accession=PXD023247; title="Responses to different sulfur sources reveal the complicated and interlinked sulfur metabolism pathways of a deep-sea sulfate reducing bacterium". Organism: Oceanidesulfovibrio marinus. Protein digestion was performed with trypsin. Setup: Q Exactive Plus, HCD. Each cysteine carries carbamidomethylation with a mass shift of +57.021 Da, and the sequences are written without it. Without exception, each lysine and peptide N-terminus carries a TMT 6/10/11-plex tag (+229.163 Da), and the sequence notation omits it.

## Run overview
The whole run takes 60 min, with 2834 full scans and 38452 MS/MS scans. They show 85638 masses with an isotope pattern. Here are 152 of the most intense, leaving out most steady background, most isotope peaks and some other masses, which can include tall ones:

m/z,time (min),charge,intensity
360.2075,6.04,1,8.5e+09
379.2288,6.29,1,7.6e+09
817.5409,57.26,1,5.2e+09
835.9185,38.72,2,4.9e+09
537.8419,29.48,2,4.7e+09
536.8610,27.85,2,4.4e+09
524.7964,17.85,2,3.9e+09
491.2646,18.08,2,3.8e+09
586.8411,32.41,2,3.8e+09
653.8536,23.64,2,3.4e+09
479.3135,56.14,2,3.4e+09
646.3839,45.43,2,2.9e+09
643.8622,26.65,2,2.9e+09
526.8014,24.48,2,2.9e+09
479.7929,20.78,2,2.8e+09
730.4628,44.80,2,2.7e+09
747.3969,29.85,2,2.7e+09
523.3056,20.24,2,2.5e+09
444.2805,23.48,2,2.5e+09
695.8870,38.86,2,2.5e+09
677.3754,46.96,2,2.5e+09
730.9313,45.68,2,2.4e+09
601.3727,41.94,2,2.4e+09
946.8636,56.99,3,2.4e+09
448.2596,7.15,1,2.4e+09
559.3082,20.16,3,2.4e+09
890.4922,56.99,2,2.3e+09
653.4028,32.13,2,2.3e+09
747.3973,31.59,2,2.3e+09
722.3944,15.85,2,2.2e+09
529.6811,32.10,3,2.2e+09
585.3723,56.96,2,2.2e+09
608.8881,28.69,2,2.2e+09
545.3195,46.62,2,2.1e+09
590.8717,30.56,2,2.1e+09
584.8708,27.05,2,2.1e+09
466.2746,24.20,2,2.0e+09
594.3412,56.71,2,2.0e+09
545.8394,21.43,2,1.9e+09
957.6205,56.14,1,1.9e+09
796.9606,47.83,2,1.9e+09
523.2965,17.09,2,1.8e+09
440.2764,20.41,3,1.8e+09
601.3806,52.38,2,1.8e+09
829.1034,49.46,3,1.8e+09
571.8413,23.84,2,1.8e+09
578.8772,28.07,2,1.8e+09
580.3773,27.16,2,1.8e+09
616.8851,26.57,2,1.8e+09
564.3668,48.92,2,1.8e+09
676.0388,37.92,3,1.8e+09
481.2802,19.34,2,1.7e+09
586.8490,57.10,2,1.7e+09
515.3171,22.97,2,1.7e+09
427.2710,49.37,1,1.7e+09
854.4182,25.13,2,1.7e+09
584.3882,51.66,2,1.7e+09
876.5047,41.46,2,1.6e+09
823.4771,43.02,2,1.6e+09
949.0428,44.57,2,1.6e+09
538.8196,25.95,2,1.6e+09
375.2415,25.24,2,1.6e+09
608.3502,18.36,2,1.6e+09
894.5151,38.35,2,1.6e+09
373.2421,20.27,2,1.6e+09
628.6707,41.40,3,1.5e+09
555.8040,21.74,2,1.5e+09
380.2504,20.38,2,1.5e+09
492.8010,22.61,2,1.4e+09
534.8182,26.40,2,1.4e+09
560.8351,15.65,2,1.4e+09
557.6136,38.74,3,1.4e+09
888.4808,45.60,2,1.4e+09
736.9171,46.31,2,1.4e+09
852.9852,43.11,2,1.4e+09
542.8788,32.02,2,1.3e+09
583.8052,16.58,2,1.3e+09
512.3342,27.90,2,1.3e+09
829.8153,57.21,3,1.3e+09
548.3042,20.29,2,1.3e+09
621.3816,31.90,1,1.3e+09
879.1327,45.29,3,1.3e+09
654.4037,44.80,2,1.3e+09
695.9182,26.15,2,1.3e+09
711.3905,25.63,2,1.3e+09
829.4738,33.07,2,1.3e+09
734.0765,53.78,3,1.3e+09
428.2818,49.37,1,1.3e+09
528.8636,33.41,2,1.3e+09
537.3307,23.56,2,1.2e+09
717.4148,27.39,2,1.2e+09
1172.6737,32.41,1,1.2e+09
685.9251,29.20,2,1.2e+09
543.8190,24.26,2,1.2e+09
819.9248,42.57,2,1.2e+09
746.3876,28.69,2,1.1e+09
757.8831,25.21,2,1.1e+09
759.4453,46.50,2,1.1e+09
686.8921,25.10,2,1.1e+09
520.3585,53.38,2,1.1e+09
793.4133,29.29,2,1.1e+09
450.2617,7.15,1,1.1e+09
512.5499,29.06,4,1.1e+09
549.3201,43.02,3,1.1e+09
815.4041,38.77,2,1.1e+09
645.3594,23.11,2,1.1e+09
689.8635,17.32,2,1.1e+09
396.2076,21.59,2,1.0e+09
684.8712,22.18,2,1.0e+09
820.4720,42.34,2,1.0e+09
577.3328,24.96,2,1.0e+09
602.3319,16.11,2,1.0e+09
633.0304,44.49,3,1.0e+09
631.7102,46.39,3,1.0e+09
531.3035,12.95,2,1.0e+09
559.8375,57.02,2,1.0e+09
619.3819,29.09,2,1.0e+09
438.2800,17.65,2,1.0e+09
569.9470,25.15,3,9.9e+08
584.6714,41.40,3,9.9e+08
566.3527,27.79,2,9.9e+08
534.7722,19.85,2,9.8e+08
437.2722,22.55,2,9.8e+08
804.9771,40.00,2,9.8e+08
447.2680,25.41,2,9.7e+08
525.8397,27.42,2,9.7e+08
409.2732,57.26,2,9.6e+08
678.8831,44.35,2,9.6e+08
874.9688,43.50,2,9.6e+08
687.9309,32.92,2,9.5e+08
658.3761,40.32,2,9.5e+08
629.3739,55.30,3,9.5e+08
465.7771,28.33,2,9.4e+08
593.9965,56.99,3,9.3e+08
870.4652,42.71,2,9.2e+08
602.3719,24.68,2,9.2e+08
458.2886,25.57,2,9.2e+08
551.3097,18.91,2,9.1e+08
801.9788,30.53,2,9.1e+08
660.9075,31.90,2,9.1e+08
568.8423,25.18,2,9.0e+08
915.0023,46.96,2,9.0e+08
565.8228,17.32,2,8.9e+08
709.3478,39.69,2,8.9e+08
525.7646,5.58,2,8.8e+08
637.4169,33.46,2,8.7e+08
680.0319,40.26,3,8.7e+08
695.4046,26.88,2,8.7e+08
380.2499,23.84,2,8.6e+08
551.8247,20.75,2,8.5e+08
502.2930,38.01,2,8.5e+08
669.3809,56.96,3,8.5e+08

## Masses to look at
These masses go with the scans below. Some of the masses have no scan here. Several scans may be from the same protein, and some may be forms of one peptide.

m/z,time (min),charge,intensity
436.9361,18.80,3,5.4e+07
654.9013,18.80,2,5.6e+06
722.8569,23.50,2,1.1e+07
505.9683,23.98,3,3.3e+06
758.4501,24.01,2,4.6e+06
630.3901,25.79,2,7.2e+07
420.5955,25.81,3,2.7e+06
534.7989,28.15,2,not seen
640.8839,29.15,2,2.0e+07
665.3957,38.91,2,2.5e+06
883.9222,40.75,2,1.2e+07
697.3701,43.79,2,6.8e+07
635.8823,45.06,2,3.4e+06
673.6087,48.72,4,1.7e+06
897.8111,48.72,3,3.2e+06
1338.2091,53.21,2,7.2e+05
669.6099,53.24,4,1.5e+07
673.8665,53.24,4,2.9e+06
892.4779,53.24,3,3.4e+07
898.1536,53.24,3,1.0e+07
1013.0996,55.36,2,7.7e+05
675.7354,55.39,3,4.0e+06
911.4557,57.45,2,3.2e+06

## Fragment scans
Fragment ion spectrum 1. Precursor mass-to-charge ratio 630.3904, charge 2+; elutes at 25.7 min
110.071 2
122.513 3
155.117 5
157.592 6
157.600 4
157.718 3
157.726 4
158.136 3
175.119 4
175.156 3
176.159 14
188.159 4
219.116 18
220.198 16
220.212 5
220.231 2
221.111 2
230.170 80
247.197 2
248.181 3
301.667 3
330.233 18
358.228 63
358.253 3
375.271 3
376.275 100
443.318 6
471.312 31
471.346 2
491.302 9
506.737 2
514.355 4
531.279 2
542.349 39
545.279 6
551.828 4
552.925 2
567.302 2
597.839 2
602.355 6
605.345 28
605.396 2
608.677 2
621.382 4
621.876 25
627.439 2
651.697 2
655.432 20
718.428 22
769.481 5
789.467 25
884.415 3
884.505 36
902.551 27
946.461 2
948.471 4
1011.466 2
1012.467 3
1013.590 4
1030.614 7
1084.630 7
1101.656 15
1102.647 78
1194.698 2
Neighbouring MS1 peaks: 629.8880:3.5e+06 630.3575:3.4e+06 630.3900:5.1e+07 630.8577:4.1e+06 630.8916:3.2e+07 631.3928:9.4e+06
Ion assignments:
| m/z | ion |
|---|---|
| 376.28 | y1+ |
| 491.30 | y2+ |
| 605.35 | y3+ |
| 718.43 | y4+ |
| 789.47 | y5+ |
| 902.55 | y6+ |
| 358.23 | b1+ |
| 471.31 | b2+ |
| 542.35 | b3+ |
| 655.43 | b4+ |
| 769.48 | b5+ |
| 884.51 | b6+ |
| 330.23 | a1+ |
| 443.32 | a2+ |
| 514.36 | a3+ |
| 627.44 | a4+ |
| 621.38 | parent-H2O++ |
| 621.88 | parent-NH3++ |
| 230.17 | cleaved tag |
Possible identities:
- QLAINDK | 99%

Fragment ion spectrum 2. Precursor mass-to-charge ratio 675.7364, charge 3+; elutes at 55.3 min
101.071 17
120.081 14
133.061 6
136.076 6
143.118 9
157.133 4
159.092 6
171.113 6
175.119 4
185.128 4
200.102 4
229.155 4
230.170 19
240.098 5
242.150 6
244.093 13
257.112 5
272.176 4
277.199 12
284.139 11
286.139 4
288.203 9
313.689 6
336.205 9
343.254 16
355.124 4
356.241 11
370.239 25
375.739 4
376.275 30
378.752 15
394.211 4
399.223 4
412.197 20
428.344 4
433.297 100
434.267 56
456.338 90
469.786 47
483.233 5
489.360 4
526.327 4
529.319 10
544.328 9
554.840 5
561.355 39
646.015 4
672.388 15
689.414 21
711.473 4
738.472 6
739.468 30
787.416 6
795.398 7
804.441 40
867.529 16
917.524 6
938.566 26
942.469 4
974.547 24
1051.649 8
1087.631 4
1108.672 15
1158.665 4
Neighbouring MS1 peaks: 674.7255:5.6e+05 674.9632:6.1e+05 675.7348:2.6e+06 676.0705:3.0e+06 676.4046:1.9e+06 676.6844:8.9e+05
Ion assignments:
| m/z | ion |
|---|---|
| 376.28 | y1+ |
| 433.30 | y2+ |
| 561.36 | y3+ |
| 689.41 | y4+ |
| 804.44 | y5+ |
| 917.52 | y6+ |
| 974.55 | y7+ |
| 1087.63 | y8+ |
| 1158.67 | y9+ |
| 343.25 | b1+ |
| 456.34 | b2+ |
| 739.47 | b4+ |
| 867.53 | b5+ |
| 938.57 | b6+ |
| 1051.65 | b7+ |
| 1108.67 | b8+ |
| 672.39 | y4-NH3+ |
| 787.42 | y5-NH3+ |
| 394.21 | y5-NH3++ |
| 428.34 | a2+ |
| 711.47 | a4+ |
| 143.12 | LG-CO internal |
| 157.13 | AL-CO internal |
| 171.11 | LG internal |
| 185.13 | AL internal |
| 200.10 | QA internal |
| 242.15 | ALG internal |
| 244.09 | DQ internal |
| 284.14 | PW internal |
| 286.14 | GID internal |
| 399.22 | LGID internal |
| 412.20 | PWQ internal |
| 483.23 | PWQA internal |
| 101.07 | immonium Q |
| 159.09 | immonium W |
| 230.17 | cleaved tag |
Possible identities:
- LIPWQALGIDQQGK | 99%

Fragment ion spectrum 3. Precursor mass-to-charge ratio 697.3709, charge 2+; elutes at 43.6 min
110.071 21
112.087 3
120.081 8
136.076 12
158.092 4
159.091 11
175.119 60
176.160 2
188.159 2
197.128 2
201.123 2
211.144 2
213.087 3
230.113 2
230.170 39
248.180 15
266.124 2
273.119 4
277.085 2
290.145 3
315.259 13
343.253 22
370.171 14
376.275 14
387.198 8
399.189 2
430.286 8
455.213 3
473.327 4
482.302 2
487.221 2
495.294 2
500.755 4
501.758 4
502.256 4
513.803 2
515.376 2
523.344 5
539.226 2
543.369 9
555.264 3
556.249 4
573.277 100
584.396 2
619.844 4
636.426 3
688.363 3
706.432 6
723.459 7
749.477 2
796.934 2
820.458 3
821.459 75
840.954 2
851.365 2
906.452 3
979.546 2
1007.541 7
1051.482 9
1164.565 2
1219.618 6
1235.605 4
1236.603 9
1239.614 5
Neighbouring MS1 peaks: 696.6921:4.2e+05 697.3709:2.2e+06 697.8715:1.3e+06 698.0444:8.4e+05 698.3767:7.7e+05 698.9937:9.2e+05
Ion assignments:
| m/z | ion |
|---|---|
| 175.12 | y1+ |
| 290.15 | y2+ |
| 387.20 | y3+ |
| 573.28 | y4+ |
| 851.37 | y6+ |
| 1051.48 | y8+ |
| 343.25 | b1+ |
| 430.29 | b2+ |
| 543.37 | b3+ |
| 706.43 | b4+ |
| 821.46 | b5+ |
| 1007.54 | b6+ |
| 1219.62 | b8+ |
| 158.09 | y1-NH3+ |
| 273.12 | y2-NH3+ |
| 370.17 | y3-NH3+ |
| 555.26 | y4-H2O+ |
| 556.25 | y4-NH3+ |
| 315.26 | a1+ |
| 515.38 | a3+ |
| 979.55 | a6+ |
| 688.36 | parent-H2O++ |
| 201.12 | SL internal |
| 213.09 | PD internal |
| 112.09 | immonium R-NH3 |
| 136.08 | immonium Y |
| 159.09 | immonium W |
| 230.17 | cleaved tag |
Possible identities:
- ISLYDWPDR | 99%

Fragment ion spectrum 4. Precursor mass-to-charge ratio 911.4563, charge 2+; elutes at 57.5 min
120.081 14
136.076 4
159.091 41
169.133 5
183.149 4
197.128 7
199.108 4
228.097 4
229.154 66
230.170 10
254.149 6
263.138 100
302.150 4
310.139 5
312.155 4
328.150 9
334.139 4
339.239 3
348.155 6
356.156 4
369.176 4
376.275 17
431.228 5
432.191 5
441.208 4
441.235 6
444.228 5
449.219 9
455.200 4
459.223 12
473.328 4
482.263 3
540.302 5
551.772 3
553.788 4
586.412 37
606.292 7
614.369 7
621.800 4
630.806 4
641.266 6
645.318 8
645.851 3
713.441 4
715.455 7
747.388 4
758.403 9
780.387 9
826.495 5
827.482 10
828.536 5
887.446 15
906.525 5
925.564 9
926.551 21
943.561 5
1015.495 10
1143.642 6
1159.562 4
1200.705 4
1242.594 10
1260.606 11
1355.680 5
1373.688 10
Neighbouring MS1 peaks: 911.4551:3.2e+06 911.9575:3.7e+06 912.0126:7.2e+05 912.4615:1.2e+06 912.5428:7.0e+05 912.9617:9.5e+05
Ion assignments:
| m/z | ion |
|---|---|
| 263.14 | y2+ |
| 449.22 | y3+ |
| 645.32 | b3+ |
| 758.40 | b4+ |
| 887.45 | b5+ |
| 1015.50 | b6+ |
| 1159.56 | b8+ |
| 1260.61 | b9+ |
| 1373.69 | b10+ |
| 1242.59 | b9-H2O+ |
| 1355.68 | b10-H2O+ |
| 120.08 | immonium F |
| 159.09 | immonium W |
| 230.17 | cleaved tag |
Possible identities:
- DWNLEQSGTLWPF | 99%

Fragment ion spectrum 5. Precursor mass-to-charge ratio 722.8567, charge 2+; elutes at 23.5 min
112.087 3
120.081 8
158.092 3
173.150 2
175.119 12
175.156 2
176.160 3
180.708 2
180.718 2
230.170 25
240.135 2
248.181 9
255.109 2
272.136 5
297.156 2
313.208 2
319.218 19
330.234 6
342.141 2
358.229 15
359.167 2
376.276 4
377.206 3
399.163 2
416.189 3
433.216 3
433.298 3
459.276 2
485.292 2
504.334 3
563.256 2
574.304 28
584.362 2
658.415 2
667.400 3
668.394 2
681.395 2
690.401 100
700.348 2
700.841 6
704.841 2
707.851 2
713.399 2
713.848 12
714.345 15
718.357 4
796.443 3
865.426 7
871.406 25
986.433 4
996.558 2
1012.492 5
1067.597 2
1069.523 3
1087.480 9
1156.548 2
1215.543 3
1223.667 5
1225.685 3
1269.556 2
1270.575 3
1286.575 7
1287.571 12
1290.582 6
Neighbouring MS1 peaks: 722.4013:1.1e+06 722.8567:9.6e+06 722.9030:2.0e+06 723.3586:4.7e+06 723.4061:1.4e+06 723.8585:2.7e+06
Ion assignments:
| m/z | ion |
|---|---|
| 175.12 | y1+ |
| 433.22 | y4+ |
| 871.41 | y8+ |
| 986.43 | y9+ |
| 1087.48 | y10+ |
| 358.23 | b1+ |
| 459.28 | b2+ |
| 574.30 | b3+ |
| 718.36 | b5+ |
| 865.43 | b6+ |
| 1012.49 | b7+ |
| 1069.52 | b8+ |
| 1156.55 | b9+ |
| 158.09 | y1-NH3+ |
| 272.14 | y2-NH3+ |
| 359.17 | y3-NH3+ |
| 416.19 | y4-NH3+ |
| 563.26 | y5-NH3+ |
| 700.35 | b5-H2O+ |
| 330.23 | a1+ |
| 713.85 | parent-H2O++ |
| 714.35 | parent-NH3++ |
| 112.09 | immonium R-NH3 |
| 120.08 | immonium F |
| 230.17 | cleaved tag |
Possible identities:
- QTDGSFFGSNR | 99%
Probably mixed in: M(ox)ATVEYAGK (2+, m/z 722.40): y1+ 376.28, y2+ 433.30, y3+ 504.33, y4+ 667.40, y5+ 796.44, y7+ 996.56, y8+ 1067.60

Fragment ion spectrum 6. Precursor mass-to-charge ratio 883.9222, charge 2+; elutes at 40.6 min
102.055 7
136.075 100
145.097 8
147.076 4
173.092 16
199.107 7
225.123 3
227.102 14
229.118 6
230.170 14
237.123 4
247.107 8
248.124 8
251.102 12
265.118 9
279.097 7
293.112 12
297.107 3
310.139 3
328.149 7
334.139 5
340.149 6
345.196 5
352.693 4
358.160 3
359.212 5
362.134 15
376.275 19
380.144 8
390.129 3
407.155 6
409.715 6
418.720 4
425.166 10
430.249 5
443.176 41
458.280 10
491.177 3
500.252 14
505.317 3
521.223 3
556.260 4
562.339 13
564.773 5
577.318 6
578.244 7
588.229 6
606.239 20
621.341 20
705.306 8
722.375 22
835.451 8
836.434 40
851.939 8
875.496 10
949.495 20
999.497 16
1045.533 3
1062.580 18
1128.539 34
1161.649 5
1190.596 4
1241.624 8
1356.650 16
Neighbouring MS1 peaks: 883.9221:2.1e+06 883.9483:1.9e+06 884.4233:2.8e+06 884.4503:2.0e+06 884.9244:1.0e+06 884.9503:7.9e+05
Ion assignments:
| m/z | ion |
|---|---|
| 147.08 | y2+ |
| 248.12 | y3+ |
| 345.20 | b1+ |
| 458.28 | b2+ |
| 621.34 | b3+ |
| 836.43 | b5+ |
| 999.50 | b6+ |
| 1128.54 | b7+ |
| 1241.62 | b8+ |
| 1356.65 | b9+ |
| 340.15 | EID-H2O internal |
| 358.16 | EID internal |
| 362.13 | DYT-H2O internal |
| 380.14 | DYT internal |
| 407.16 | NYE internal |
| 521.22 | YEID internal |
| 102.06 | immonium E |
| 136.08 | immonium Y |
| 230.17 | cleaved tag |
Possible identities:
- DIYTNYEIDYTAG | 99%

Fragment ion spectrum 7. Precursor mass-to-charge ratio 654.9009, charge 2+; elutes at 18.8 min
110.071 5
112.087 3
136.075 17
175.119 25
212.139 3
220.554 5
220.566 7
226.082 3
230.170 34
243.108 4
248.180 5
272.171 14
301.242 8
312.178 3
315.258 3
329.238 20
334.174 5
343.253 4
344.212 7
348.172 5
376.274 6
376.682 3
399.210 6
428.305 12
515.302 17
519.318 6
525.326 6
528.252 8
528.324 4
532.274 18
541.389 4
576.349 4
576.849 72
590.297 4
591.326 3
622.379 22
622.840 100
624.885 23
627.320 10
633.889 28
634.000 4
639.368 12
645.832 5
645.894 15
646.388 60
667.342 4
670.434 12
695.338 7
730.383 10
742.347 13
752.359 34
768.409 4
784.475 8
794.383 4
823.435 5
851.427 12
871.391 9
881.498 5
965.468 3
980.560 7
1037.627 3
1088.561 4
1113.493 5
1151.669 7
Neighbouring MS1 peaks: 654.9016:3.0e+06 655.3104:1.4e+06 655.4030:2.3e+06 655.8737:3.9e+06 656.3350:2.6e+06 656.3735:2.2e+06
Ion assignments:
| m/z | ion |
|---|---|
| 175.12 | y1+ |
| 272.17 | y2+ |
| 525.33 | y4+ |
| 639.37 | y5+ |
| 768.41 | y6+ |
| 881.50 | y7+ |
| 980.56 | y8+ |
| 329.24 | b1+ |
| 428.31 | b2+ |
| 541.39 | b3+ |
| 670.43 | b4+ |
| 784.48 | b5+ |
| 1037.63 | b7+ |
| 519.32 | b7++ |
| 301.24 | a1+ |
| 645.89 | parent-H2O++ |
| 646.39 | parent-NH3++ |
| 112.09 | immonium R-NH3 |
| 230.17 | cleaved tag |
Possible identities:
- VVIENPRPR | 99%

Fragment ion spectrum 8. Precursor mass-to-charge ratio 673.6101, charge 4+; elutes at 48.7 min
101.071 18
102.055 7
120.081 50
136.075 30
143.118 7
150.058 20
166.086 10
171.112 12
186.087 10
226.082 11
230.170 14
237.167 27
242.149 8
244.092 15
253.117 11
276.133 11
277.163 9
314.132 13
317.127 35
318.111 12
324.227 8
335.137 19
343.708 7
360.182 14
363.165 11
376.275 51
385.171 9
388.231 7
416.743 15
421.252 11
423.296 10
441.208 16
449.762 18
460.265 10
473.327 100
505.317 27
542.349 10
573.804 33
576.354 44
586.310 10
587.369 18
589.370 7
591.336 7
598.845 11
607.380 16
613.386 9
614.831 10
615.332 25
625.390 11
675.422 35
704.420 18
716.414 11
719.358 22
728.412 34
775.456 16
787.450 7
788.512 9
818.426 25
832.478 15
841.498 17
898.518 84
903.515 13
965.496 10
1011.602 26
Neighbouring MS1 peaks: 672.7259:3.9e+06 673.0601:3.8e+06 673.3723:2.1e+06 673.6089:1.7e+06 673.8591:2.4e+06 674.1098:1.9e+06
Ion assignments:
| m/z | ion |
|---|---|
| 376.28 | y1+ |
| 473.33 | y2+ |
| 237.17 | y2++ |
| 587.37 | y3+ |
| 716.41 | y4+ |
| 787.45 | y5+ |
| 586.31 | y9++ |
| 591.34 | b3+ |
| 704.42 | b4+ |
| 775.46 | b5+ |
| 832.48 | b6+ |
| 903.52 | b7+ |
| 242.15 | LAG internal |
| 314.13 | PTD internal |
| 385.17 | PTDA internal |
| 102.06 | immonium E |
| 120.08 | immonium F |
| 230.17 | cleaved tag |
Possible identities:
- M(ox)LTLAGANEFLNPTDAAENPK | 99%

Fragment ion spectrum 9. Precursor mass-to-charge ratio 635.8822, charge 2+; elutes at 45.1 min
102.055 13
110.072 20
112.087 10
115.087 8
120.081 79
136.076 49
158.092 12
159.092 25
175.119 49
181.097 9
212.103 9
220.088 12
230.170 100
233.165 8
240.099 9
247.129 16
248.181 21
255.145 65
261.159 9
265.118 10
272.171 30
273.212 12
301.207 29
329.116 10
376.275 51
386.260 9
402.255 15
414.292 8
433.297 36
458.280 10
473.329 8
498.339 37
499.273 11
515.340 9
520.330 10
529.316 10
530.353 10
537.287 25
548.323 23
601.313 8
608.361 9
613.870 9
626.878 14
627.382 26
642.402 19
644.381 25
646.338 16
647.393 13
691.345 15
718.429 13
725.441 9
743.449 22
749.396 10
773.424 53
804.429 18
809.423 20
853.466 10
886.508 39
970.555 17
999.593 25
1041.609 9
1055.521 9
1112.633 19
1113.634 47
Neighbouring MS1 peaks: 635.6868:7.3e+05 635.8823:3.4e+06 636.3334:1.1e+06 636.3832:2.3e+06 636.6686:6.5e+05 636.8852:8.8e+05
Ion assignments:
| m/z | ion |
|---|---|
| 175.12 | y1+ |
| 272.17 | y2+ |
| 498.34 | y4+ |
| 627.38 | y5+ |
| 970.56 | y8+ |
| 301.21 | b1+ |
| 402.26 | b2+ |
| 515.34 | b3+ |
| 644.38 | b4+ |
| 773.42 | b5+ |
| 886.51 | b6+ |
| 999.59 | b7+ |
| 158.09 | y1-NH3+ |
| 255.15 | y2-NH3+ |
| 273.21 | a1+ |
| 626.88 | parent-H2O++ |
| 102.06 | immonium E |
| 112.09 | immonium R-NH3 |
| 230.17 | cleaved tag |
Possible identities:
- ATLEELLPR | 99%

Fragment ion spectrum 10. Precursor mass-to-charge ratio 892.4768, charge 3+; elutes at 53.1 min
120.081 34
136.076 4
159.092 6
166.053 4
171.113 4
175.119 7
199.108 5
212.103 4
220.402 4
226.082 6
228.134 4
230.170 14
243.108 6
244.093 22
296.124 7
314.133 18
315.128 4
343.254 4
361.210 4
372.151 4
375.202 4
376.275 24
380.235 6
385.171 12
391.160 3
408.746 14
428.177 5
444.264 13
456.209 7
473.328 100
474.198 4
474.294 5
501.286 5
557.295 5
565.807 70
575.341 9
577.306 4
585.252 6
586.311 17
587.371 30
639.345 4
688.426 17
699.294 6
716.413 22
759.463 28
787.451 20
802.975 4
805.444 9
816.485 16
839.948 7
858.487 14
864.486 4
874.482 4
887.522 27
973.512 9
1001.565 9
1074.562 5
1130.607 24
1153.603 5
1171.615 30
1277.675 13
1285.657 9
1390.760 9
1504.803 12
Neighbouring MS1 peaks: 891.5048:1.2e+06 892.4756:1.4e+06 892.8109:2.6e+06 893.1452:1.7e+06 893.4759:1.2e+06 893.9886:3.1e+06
Relative to scan 8, the neutral mass is about 16.00 Da lighter. Shared peaks include scan 8's y1+, y2+, y3+, y4+, y5+ and y9++. Moved by the same mass: scan 8's b3+ to 575.34, b4+ to 688.43, b5+ to 759.46, b6+ to 816.49, b7+ to 887.52.
Ion assignments:
| m/z | ion |
|---|---|
| 376.28 | y1+ |
| 473.33 | y2+ |
| 587.37 | y3+ |
| 716.41 | y4+ |
| 787.45 | y5+ |
| 858.49 | y6+ |
| 973.51 | y7+ |
| 1074.56 | y8+ |
| 1171.62 | y9+ |
| 586.31 | y9++ |
| 1285.66 | y10+ |
| 361.21 | b1+ |
| 474.29 | b2+ |
| 575.34 | b3+ |
| 688.43 | b4+ |
| 759.46 | b5+ |
| 816.49 | b6+ |
| 887.52 | b7+ |
| 1001.57 | b8+ |
| 1130.61 | b9+ |
| 1277.68 | b10+ |
| 1390.76 | b11+ |
| 1504.80 | b12+ |
| 1153.60 | y9-H2O+ |
| 577.31 | y9-H2O++ |
| 171.11 | PT-CO internal |
| 199.11 | PT internal |
| 212.10 | NP internal |
| 226.08 | NE-H2O internal |
| 228.13 | LN internal |
| 243.11 | GAN internal |
| 244.09 | NE internal |
| 296.12 | PTD-H2O internal |
| 314.13 | PTD internal |
| 315.13 | ANE internal |
| 372.15 | GANE internal |
| 375.20 | FLN internal |
| 385.17 | PTDA internal |
| 391.16 | NEF internal |
| 428.18 | NPTD internal |
| 456.21 | PTDAA internal |
| 585.25 | PTDAAE internal |
| 120.08 | immonium F |
| 230.17 | cleaved tag |
Possible identities:
- MLTLAGANEFLNPTDAAENPK | 99%

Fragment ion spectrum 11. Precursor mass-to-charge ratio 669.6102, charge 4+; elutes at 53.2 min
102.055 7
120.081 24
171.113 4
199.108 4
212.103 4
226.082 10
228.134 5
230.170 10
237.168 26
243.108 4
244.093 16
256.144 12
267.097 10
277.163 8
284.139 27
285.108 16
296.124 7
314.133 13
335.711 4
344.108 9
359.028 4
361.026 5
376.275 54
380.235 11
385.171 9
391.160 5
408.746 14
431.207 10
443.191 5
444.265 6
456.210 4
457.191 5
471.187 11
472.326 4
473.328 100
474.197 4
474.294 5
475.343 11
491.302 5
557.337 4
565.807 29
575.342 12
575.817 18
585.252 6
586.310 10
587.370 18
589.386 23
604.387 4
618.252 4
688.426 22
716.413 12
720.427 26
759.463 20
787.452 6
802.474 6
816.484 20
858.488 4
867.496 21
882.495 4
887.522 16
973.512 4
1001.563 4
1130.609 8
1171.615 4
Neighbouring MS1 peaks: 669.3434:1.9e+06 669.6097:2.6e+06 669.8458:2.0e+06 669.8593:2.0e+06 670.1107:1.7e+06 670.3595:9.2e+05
Same neutral mass as scan 10, at another charge and at about the same time. The peaks in common include scan 10's y2+, y3+, y4+, y5+, y6+, y7+, y9+ and y9++.
Ion assignments:
| m/z | ion |
|---|---|
| 376.28 | y1+ |
| 473.33 | y2+ |
| 237.17 | y2++ |
| 587.37 | y3+ |
| 716.41 | y4+ |
| 787.45 | y5+ |
| 858.49 | y6+ |
| 973.51 | y7+ |
| 1171.62 | y9+ |
| 586.31 | y9++ |
| 474.29 | b2+ |
| 575.34 | b3+ |
| 688.43 | b4+ |
| 759.46 | b5+ |
| 816.48 | b6+ |
| 887.52 | b7+ |
| 1001.56 | b8+ |
| 1130.61 | b9+ |
| 557.34 | b3-H2O+ |
| 171.11 | PT-CO internal |
| 199.11 | PT internal |
| 212.10 | NP internal |
| 226.08 | NE-H2O internal |
| 228.13 | LN internal |
| 243.11 | GAN internal |
| 244.09 | NE internal |
| 296.12 | PTD-H2O internal |
| 314.13 | PTD internal |
| 385.17 | PTDA internal |
| 391.16 | NEF internal |
| 456.21 | PTDAA internal |
| 585.25 | PTDAAE internal |
| 102.06 | immonium E |
| 120.08 | immonium F |
| 230.17 | cleaved tag |
Possible identities:
- MLTLAGANEFLNPTDAAENPK | 99%

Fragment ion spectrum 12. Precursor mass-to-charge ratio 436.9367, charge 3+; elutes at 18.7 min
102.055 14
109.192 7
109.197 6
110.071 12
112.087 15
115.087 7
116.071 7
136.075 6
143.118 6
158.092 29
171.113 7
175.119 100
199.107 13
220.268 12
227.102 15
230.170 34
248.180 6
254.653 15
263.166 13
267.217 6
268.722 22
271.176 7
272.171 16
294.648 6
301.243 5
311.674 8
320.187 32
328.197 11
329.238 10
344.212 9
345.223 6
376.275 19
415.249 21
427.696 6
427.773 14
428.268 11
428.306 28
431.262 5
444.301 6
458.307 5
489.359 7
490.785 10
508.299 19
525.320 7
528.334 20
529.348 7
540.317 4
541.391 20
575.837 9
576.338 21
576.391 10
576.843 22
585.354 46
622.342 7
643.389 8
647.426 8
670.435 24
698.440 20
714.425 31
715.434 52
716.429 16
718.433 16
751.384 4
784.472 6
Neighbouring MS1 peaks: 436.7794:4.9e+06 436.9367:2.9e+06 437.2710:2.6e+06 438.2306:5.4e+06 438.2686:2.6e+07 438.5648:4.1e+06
The same neutral mass as scan 7, in a different charge state and at about the same time. Recurring here: scan 7's b1+, b2+, b3+, b4+, b5+, y1+, y2+ and y4+.
Ion assignments:
| m/z | ion |
|---|---|
| 175.12 | y1+ |
| 272.17 | y2+ |
| 428.27 | y3+ |
| 525.32 | y4+ |
| 263.17 | y4++ |
| 320.19 | y5++ |
| 490.79 | y8++ |
| 329.24 | b1+ |
| 428.31 | b2+ |
| 541.39 | b3+ |
| 670.44 | b4+ |
| 784.47 | b5+ |
| 158.09 | y1-NH3+ |
| 508.30 | y4-NH3+ |
| 254.65 | y4-NH3++ |
| 622.34 | y5-NH3+ |
| 311.67 | y5-NH3++ |
| 751.38 | y6-NH3+ |
| 301.24 | a1+ |
| 431.26 | parent-NH3+++ |
| 102.06 | immonium E |
| 112.09 | immonium R-NH3 |
| 230.17 | cleaved tag |
Possible identities:
- VVIENPRPR | 99%

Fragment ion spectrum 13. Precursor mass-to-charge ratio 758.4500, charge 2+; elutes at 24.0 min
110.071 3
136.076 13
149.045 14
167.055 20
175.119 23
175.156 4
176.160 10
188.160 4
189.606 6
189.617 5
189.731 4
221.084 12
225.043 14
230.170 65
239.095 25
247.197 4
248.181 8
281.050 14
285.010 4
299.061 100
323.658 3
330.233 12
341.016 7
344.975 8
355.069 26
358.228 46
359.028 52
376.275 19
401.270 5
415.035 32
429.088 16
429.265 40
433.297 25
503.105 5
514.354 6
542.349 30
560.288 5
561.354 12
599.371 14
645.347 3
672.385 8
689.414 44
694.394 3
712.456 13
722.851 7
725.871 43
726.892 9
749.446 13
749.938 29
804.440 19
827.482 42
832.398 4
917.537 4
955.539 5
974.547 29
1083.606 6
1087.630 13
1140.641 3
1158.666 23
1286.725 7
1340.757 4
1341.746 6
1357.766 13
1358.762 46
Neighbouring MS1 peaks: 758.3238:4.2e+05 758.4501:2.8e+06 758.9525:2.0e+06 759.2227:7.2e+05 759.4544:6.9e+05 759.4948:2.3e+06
Relative to scan 2, the neutral mass is about 509.30 Da lighter. The peaks in common include that scan's y1+, y2+, y3+, y4+, y5+, y7+, y8+ and y9+. Shifted by that mass: scan 2's b5+ to 358.23 (b1+ here), b6+ to 429.27 (b2+ here), b7+ to 542.35 (b3+ here), b8+ to 599.37 (b4+ here).
Ion assignments:
| m/z | ion |
|---|---|
| 376.28 | y1+ |
| 433.30 | y2+ |
| 561.35 | y3+ |
| 689.41 | y4+ |
| 804.44 | y5+ |
| 974.55 | y7+ |
| 1087.63 | y8+ |
| 1158.67 | y9+ |
| 358.23 | b1+ |
| 429.27 | b2+ |
| 542.35 | b3+ |
| 599.37 | b4+ |
| 712.46 | b5+ |
| 827.48 | b6+ |
| 955.54 | b7+ |
| 1083.61 | b8+ |
| 672.39 | y4-NH3+ |
| 330.23 | a1+ |
| 401.27 | a2+ |
| 514.35 | a3+ |
| 749.45 | parent-H2O++ |
| 749.94 | parent-NH3++ |
| 230.17 | cleaved tag |
Possible identities:
- QALGIDQQGK | 99%

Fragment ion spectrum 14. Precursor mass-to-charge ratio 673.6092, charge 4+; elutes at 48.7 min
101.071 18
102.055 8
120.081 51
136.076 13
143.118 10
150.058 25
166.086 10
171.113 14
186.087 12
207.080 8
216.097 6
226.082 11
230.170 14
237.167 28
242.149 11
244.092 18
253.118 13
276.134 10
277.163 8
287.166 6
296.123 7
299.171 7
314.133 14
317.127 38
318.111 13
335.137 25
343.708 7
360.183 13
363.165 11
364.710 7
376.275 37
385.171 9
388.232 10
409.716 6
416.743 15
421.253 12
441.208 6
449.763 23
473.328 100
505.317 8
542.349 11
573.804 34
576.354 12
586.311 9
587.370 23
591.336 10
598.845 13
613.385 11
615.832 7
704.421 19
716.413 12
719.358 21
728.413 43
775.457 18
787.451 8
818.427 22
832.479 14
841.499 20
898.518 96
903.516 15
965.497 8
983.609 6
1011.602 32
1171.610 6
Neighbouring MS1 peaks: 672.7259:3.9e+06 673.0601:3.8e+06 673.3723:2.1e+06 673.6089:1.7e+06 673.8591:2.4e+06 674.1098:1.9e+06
The same precursor as scan 8 and at about the same time. The peaks in common include that scan's b7+, y1+, y2+, y2++, y3+, y4+, y5+ and y9++.
Ion assignments:
| m/z | ion |
|---|---|
| 376.28 | y1+ |
| 473.33 | y2+ |
| 237.17 | y2++ |
| 587.37 | y3+ |
| 716.41 | y4+ |
| 787.45 | y5+ |
| 1171.61 | y9+ |
| 586.31 | y9++ |
| 591.34 | b3+ |
| 704.42 | b4+ |
| 775.46 | b5+ |
| 832.48 | b6+ |
| 903.52 | b7+ |
| 242.15 | LAG internal |
| 296.12 | PTD-H2O internal |
| 314.13 | PTD internal |
| 385.17 | PTDA internal |
| 102.06 | immonium E |
| 120.08 | immonium F |
| 230.17 | cleaved tag |
Possible identities:
- M(ox)LTLAGANEFLNPTDAAENPK | 99%

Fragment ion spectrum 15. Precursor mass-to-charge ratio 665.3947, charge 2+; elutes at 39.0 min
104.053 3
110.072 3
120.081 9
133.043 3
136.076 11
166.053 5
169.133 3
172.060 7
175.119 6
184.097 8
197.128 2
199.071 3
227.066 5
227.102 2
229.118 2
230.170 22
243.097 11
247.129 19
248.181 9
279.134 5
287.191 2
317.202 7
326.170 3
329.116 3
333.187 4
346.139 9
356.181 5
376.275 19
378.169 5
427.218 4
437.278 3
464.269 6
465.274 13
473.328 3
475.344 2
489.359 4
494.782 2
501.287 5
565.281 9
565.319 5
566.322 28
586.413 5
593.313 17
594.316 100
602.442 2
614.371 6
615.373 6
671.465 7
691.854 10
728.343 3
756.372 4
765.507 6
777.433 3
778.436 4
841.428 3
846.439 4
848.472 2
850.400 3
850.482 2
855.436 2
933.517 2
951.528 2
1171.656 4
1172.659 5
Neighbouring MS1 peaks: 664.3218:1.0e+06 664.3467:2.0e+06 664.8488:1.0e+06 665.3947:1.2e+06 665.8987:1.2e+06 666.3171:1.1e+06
Ion assignments:
| m/z | ion |
|---|---|
| 376.28 | y1+ |
| 489.36 | y2+ |
| 602.44 | y3+ |
| 765.51 | y4+ |
| 287.19 | b1+ |
| 565.28 | b3+ |
| 728.34 | b4+ |
| 841.43 | b5+ |
| 136.08 | immonium Y |
| 230.17 | cleaved tag |
Possible identities:
- GYDYLLK | 90%

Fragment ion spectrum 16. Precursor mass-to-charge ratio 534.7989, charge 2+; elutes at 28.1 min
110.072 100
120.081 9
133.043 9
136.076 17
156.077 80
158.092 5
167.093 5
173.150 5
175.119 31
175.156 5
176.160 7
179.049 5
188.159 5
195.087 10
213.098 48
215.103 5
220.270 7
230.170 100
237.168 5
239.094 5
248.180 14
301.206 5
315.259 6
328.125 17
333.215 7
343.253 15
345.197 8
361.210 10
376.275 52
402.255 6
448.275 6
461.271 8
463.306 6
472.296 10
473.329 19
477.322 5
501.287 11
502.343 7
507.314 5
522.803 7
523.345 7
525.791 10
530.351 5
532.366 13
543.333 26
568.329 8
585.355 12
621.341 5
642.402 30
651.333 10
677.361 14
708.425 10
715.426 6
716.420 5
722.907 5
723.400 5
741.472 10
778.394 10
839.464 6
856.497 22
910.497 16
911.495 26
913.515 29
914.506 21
Ion assignments:
| m/z | ion |
|---|---|
| 156.08 | y1+ |
| 213.10 | y2+ |
| 328.13 | y3+ |
| 301.21 | b1+ |
| 642.40 | b4+ |
| 741.47 | b5+ |
| 856.50 | b6+ |
| 913.52 | b7+ |
| 195.09 | y2-H2O+ |
| 525.79 | parent-H2O++ |
| 110.07 | immonium H |
| 230.17 | cleaved tag |
Possible identities:
- ADILVDGH | 95%

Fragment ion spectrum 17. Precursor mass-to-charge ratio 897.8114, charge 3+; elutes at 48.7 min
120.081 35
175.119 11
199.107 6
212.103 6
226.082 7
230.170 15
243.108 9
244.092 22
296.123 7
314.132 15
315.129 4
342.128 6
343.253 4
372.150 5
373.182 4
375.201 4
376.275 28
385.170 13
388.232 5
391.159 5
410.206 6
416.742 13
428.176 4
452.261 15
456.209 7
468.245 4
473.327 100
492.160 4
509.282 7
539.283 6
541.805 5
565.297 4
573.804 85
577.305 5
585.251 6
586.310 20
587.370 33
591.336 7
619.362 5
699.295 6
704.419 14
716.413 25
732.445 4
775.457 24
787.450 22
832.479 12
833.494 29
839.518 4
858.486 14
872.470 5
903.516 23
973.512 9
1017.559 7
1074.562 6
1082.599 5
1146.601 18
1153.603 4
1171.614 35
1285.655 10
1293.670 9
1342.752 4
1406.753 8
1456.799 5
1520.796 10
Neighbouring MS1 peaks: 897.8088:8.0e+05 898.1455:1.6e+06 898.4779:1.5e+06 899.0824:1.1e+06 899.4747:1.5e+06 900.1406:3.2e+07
Same neutral mass as scan 8, at another charge and at about the same time. The peaks in common include that scan's b6+, b7+, y1+, y2+, y3+, y4+, y5+ and y9++.
Ion assignments:
| m/z | ion |
|---|---|
| 376.28 | y1+ |
| 473.33 | y2+ |
| 587.37 | y3+ |
| 716.41 | y4+ |
| 787.45 | y5+ |
| 858.49 | y6+ |
| 973.51 | y7+ |
| 1074.56 | y8+ |
| 1171.61 | y9+ |
| 586.31 | y9++ |
| 1285.66 | y10+ |
| 591.34 | b3+ |
| 704.42 | b4+ |
| 775.46 | b5+ |
| 832.48 | b6+ |
| 903.52 | b7+ |
| 1017.56 | b8+ |
| 1146.60 | b9+ |
| 1293.67 | b10+ |
| 1406.75 | b11+ |
| 1520.80 | b12+ |
| 1153.60 | y9-H2O+ |
| 577.31 | y9-H2O++ |
| 839.52 | b7-CH4SO+ |
| 1082.60 | b9-CH4SO+ |
| 1342.75 | b11-CH4SO+ |
| 1456.80 | b12-CH4SO+ |
| 199.11 | PT internal |
| 212.10 | NP internal |
| 226.08 | NE-H2O internal |
| 243.11 | GAN internal |
| 244.09 | NE internal |
| 296.12 | PTD-H2O internal |
| 314.13 | PTD internal |
| 315.13 | ANE internal |
| 372.15 | GANE internal |
| 375.20 | FLN internal |
| 385.17 | PTDA internal |
| 391.16 | NEF internal |
| 428.18 | NPTD internal |
| 456.21 | PTDAA internal |
| 585.25 | PTDAAE internal |
| 120.08 | immonium F |
| 230.17 | cleaved tag |
Possible identities:
- M(ox)LTLAGANEFLNPTDAAENPK | 99%

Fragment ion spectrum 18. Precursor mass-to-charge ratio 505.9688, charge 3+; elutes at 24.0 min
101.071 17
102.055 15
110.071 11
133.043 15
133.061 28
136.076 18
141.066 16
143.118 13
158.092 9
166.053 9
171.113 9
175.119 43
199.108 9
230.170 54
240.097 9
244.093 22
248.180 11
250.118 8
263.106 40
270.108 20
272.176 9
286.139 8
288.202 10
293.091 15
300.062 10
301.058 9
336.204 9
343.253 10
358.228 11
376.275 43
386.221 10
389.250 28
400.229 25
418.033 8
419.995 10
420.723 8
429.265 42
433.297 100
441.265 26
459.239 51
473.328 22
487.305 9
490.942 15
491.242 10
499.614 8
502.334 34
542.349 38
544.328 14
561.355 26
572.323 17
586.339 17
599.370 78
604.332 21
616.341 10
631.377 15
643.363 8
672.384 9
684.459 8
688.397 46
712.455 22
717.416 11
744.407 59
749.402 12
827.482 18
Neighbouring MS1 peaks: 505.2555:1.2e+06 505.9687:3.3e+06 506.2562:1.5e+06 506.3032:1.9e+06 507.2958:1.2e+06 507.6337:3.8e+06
The same neutral mass as scan 13, in a different charge state and at about the same time. The peaks in common include that scan's b2+, b3+, b4+, b5+, b6+, y1+, y2+ and y3+.
Ion assignments:
| m/z | ion |
|---|---|
| 376.28 | y1+ |
| 433.30 | y2+ |
| 561.36 | y3+ |
| 358.23 | b1+ |
| 429.27 | b2+ |
| 542.35 | b3+ |
| 599.37 | b4+ |
| 712.46 | b5+ |
| 827.48 | b6+ |
| 672.38 | y4-NH3+ |
| 684.46 | a5+ |
| 286.14 | GID internal |
| 101.07 | immonium Q |
| 230.17 | cleaved tag |
Possible identities:
- QALGIDQQGK | 99%

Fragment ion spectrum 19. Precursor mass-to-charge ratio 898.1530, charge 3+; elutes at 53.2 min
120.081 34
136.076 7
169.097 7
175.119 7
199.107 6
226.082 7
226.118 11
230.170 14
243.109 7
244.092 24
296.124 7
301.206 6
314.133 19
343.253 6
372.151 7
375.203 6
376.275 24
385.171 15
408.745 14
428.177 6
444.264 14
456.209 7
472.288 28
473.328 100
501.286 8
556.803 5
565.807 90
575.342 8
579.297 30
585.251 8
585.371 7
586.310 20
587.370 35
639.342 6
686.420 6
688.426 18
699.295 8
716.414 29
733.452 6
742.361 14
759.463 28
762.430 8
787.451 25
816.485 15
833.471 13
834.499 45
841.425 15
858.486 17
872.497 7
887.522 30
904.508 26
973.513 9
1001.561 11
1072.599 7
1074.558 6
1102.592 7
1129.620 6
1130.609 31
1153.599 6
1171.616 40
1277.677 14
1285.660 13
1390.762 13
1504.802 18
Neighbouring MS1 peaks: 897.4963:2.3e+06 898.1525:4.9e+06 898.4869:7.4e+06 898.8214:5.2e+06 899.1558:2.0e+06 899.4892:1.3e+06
Ion assignments:
| m/z | ion |
|---|---|
| 376.28 | y1+ |
| 473.33 | y2+ |
| 587.37 | y3+ |
| 716.41 | y4+ |
| 787.45 | y5+ |
| 858.49 | y6+ |
| 973.51 | y7+ |
| 1074.56 | y8+ |
| 575.34 | b3+ |
| 688.43 | b4+ |
| 759.46 | b5+ |
| 816.49 | b6+ |
| 887.52 | b7+ |
| 1001.56 | b8+ |
| 1130.61 | b9+ |
| 1277.68 | b10+ |
| 1390.76 | b11+ |
| 1504.80 | b12+ |
| 226.08 | NE-H2O internal |
| 243.11 | GAN internal |
| 244.09 | NE internal |
| 372.15 | GANE internal |
| 375.20 | FLN internal |
| 120.08 | immonium F |
| 230.17 | cleaved tag |
Possible identities:
- MLTLAGANEFLNP(ox)TDAAENPK at M+1 | 90%

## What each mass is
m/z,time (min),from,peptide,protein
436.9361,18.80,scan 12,VVIENPRPR,glgE
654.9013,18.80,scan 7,VVIENPRPR,glgE
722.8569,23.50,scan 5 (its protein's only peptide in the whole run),QTDGSFFGSNR,GAF domain-containing protein (A0ABX6NII2) (rests on one peptide)
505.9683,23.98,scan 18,QALGIDQQGK,PRC-barrel domain containing protein (A0ABX6NBU9)
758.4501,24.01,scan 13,QALGIDQQGK,PRC-barrel domain containing protein (A0ABX6NBU9)
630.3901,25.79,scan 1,QLAINDK,PRC-barrel domain containing protein (A0ABX6NBU9)
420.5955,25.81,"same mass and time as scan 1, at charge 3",QLAINDK,PRC-barrel domain containing protein (A0ABX6NBU9)
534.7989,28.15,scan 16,ADILVDGH,glgE
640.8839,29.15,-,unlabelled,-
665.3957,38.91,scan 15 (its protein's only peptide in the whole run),GYDYLLK,Glycosyltransferase family 4 protein (A0ABX6N9Z7) (rests on one peptide)
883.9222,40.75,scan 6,DIYTNYEIDYTAG,PRC-barrel domain containing protein (A0ABX6NBU9)
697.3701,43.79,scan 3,ISLYDWPDR,Uncharacterized protein (A0A6P1ZBG6)
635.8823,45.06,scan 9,ATLEELLPR,glgE
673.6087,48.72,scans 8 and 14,M(ox)LTLAGANEFLNPTDAAENPK,Uncharacterized protein (A0A6P1ZBG6)
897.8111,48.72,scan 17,M(ox)LTLAGANEFLNPTDAAENPK,Uncharacterized protein (A0A6P1ZBG6)
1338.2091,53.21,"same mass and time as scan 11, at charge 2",MLTLAGANEFLNPTDAAENPK,Uncharacterized protein (A0A6P1ZBG6)
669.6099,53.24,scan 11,MLTLAGANEFLNPTDAAENPK,Uncharacterized protein (A0A6P1ZBG6)
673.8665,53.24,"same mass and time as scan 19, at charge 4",MLTLAGANEFLNP(ox)TDAAENPK at M+1,Uncharacterized protein (A0A6P1ZBG6)
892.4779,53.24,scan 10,MLTLAGANEFLNPTDAAENPK,Uncharacterized protein (A0A6P1ZBG6)
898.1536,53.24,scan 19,MLTLAGANEFLNP(ox)TDAAENPK at M+1,Uncharacterized protein (A0A6P1ZBG6)
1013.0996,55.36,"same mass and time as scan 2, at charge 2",LIPWQALGIDQQGK,PRC-barrel domain containing protein (A0ABX6NBU9)
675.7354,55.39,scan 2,LIPWQALGIDQQGK,PRC-barrel domain containing protein (A0ABX6NBU9)
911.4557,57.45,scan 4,DWNLEQSGTLWPF,glgE

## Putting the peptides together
- Scans 1, 2, 6, 13 and 18: 4 peptides of PRC-barrel domain containing protein (E8L03_03620, A0ABX6NBU9). These scans cover residues 128-134, 260-273 and 307-319 of its 319 residues.
- Scans 3, 8, 10, 11, 14, 17 and 19: 2 peptides of Uncharacterized protein (DQK91_20850, A0A6P1ZBG6). These scans cover residues 10-30 and 184-192 of its 227 residues.
- Scans 4, 7, 9, 12 and 16: 4 peptides of Alpha-1,4-glucan:maltose-1-phosphate maltosyltransferase (glgE, A0ABX6NFE2). These scans cover residues 8-16, 36-43, 216-224 and 525-537 of its 664 residues.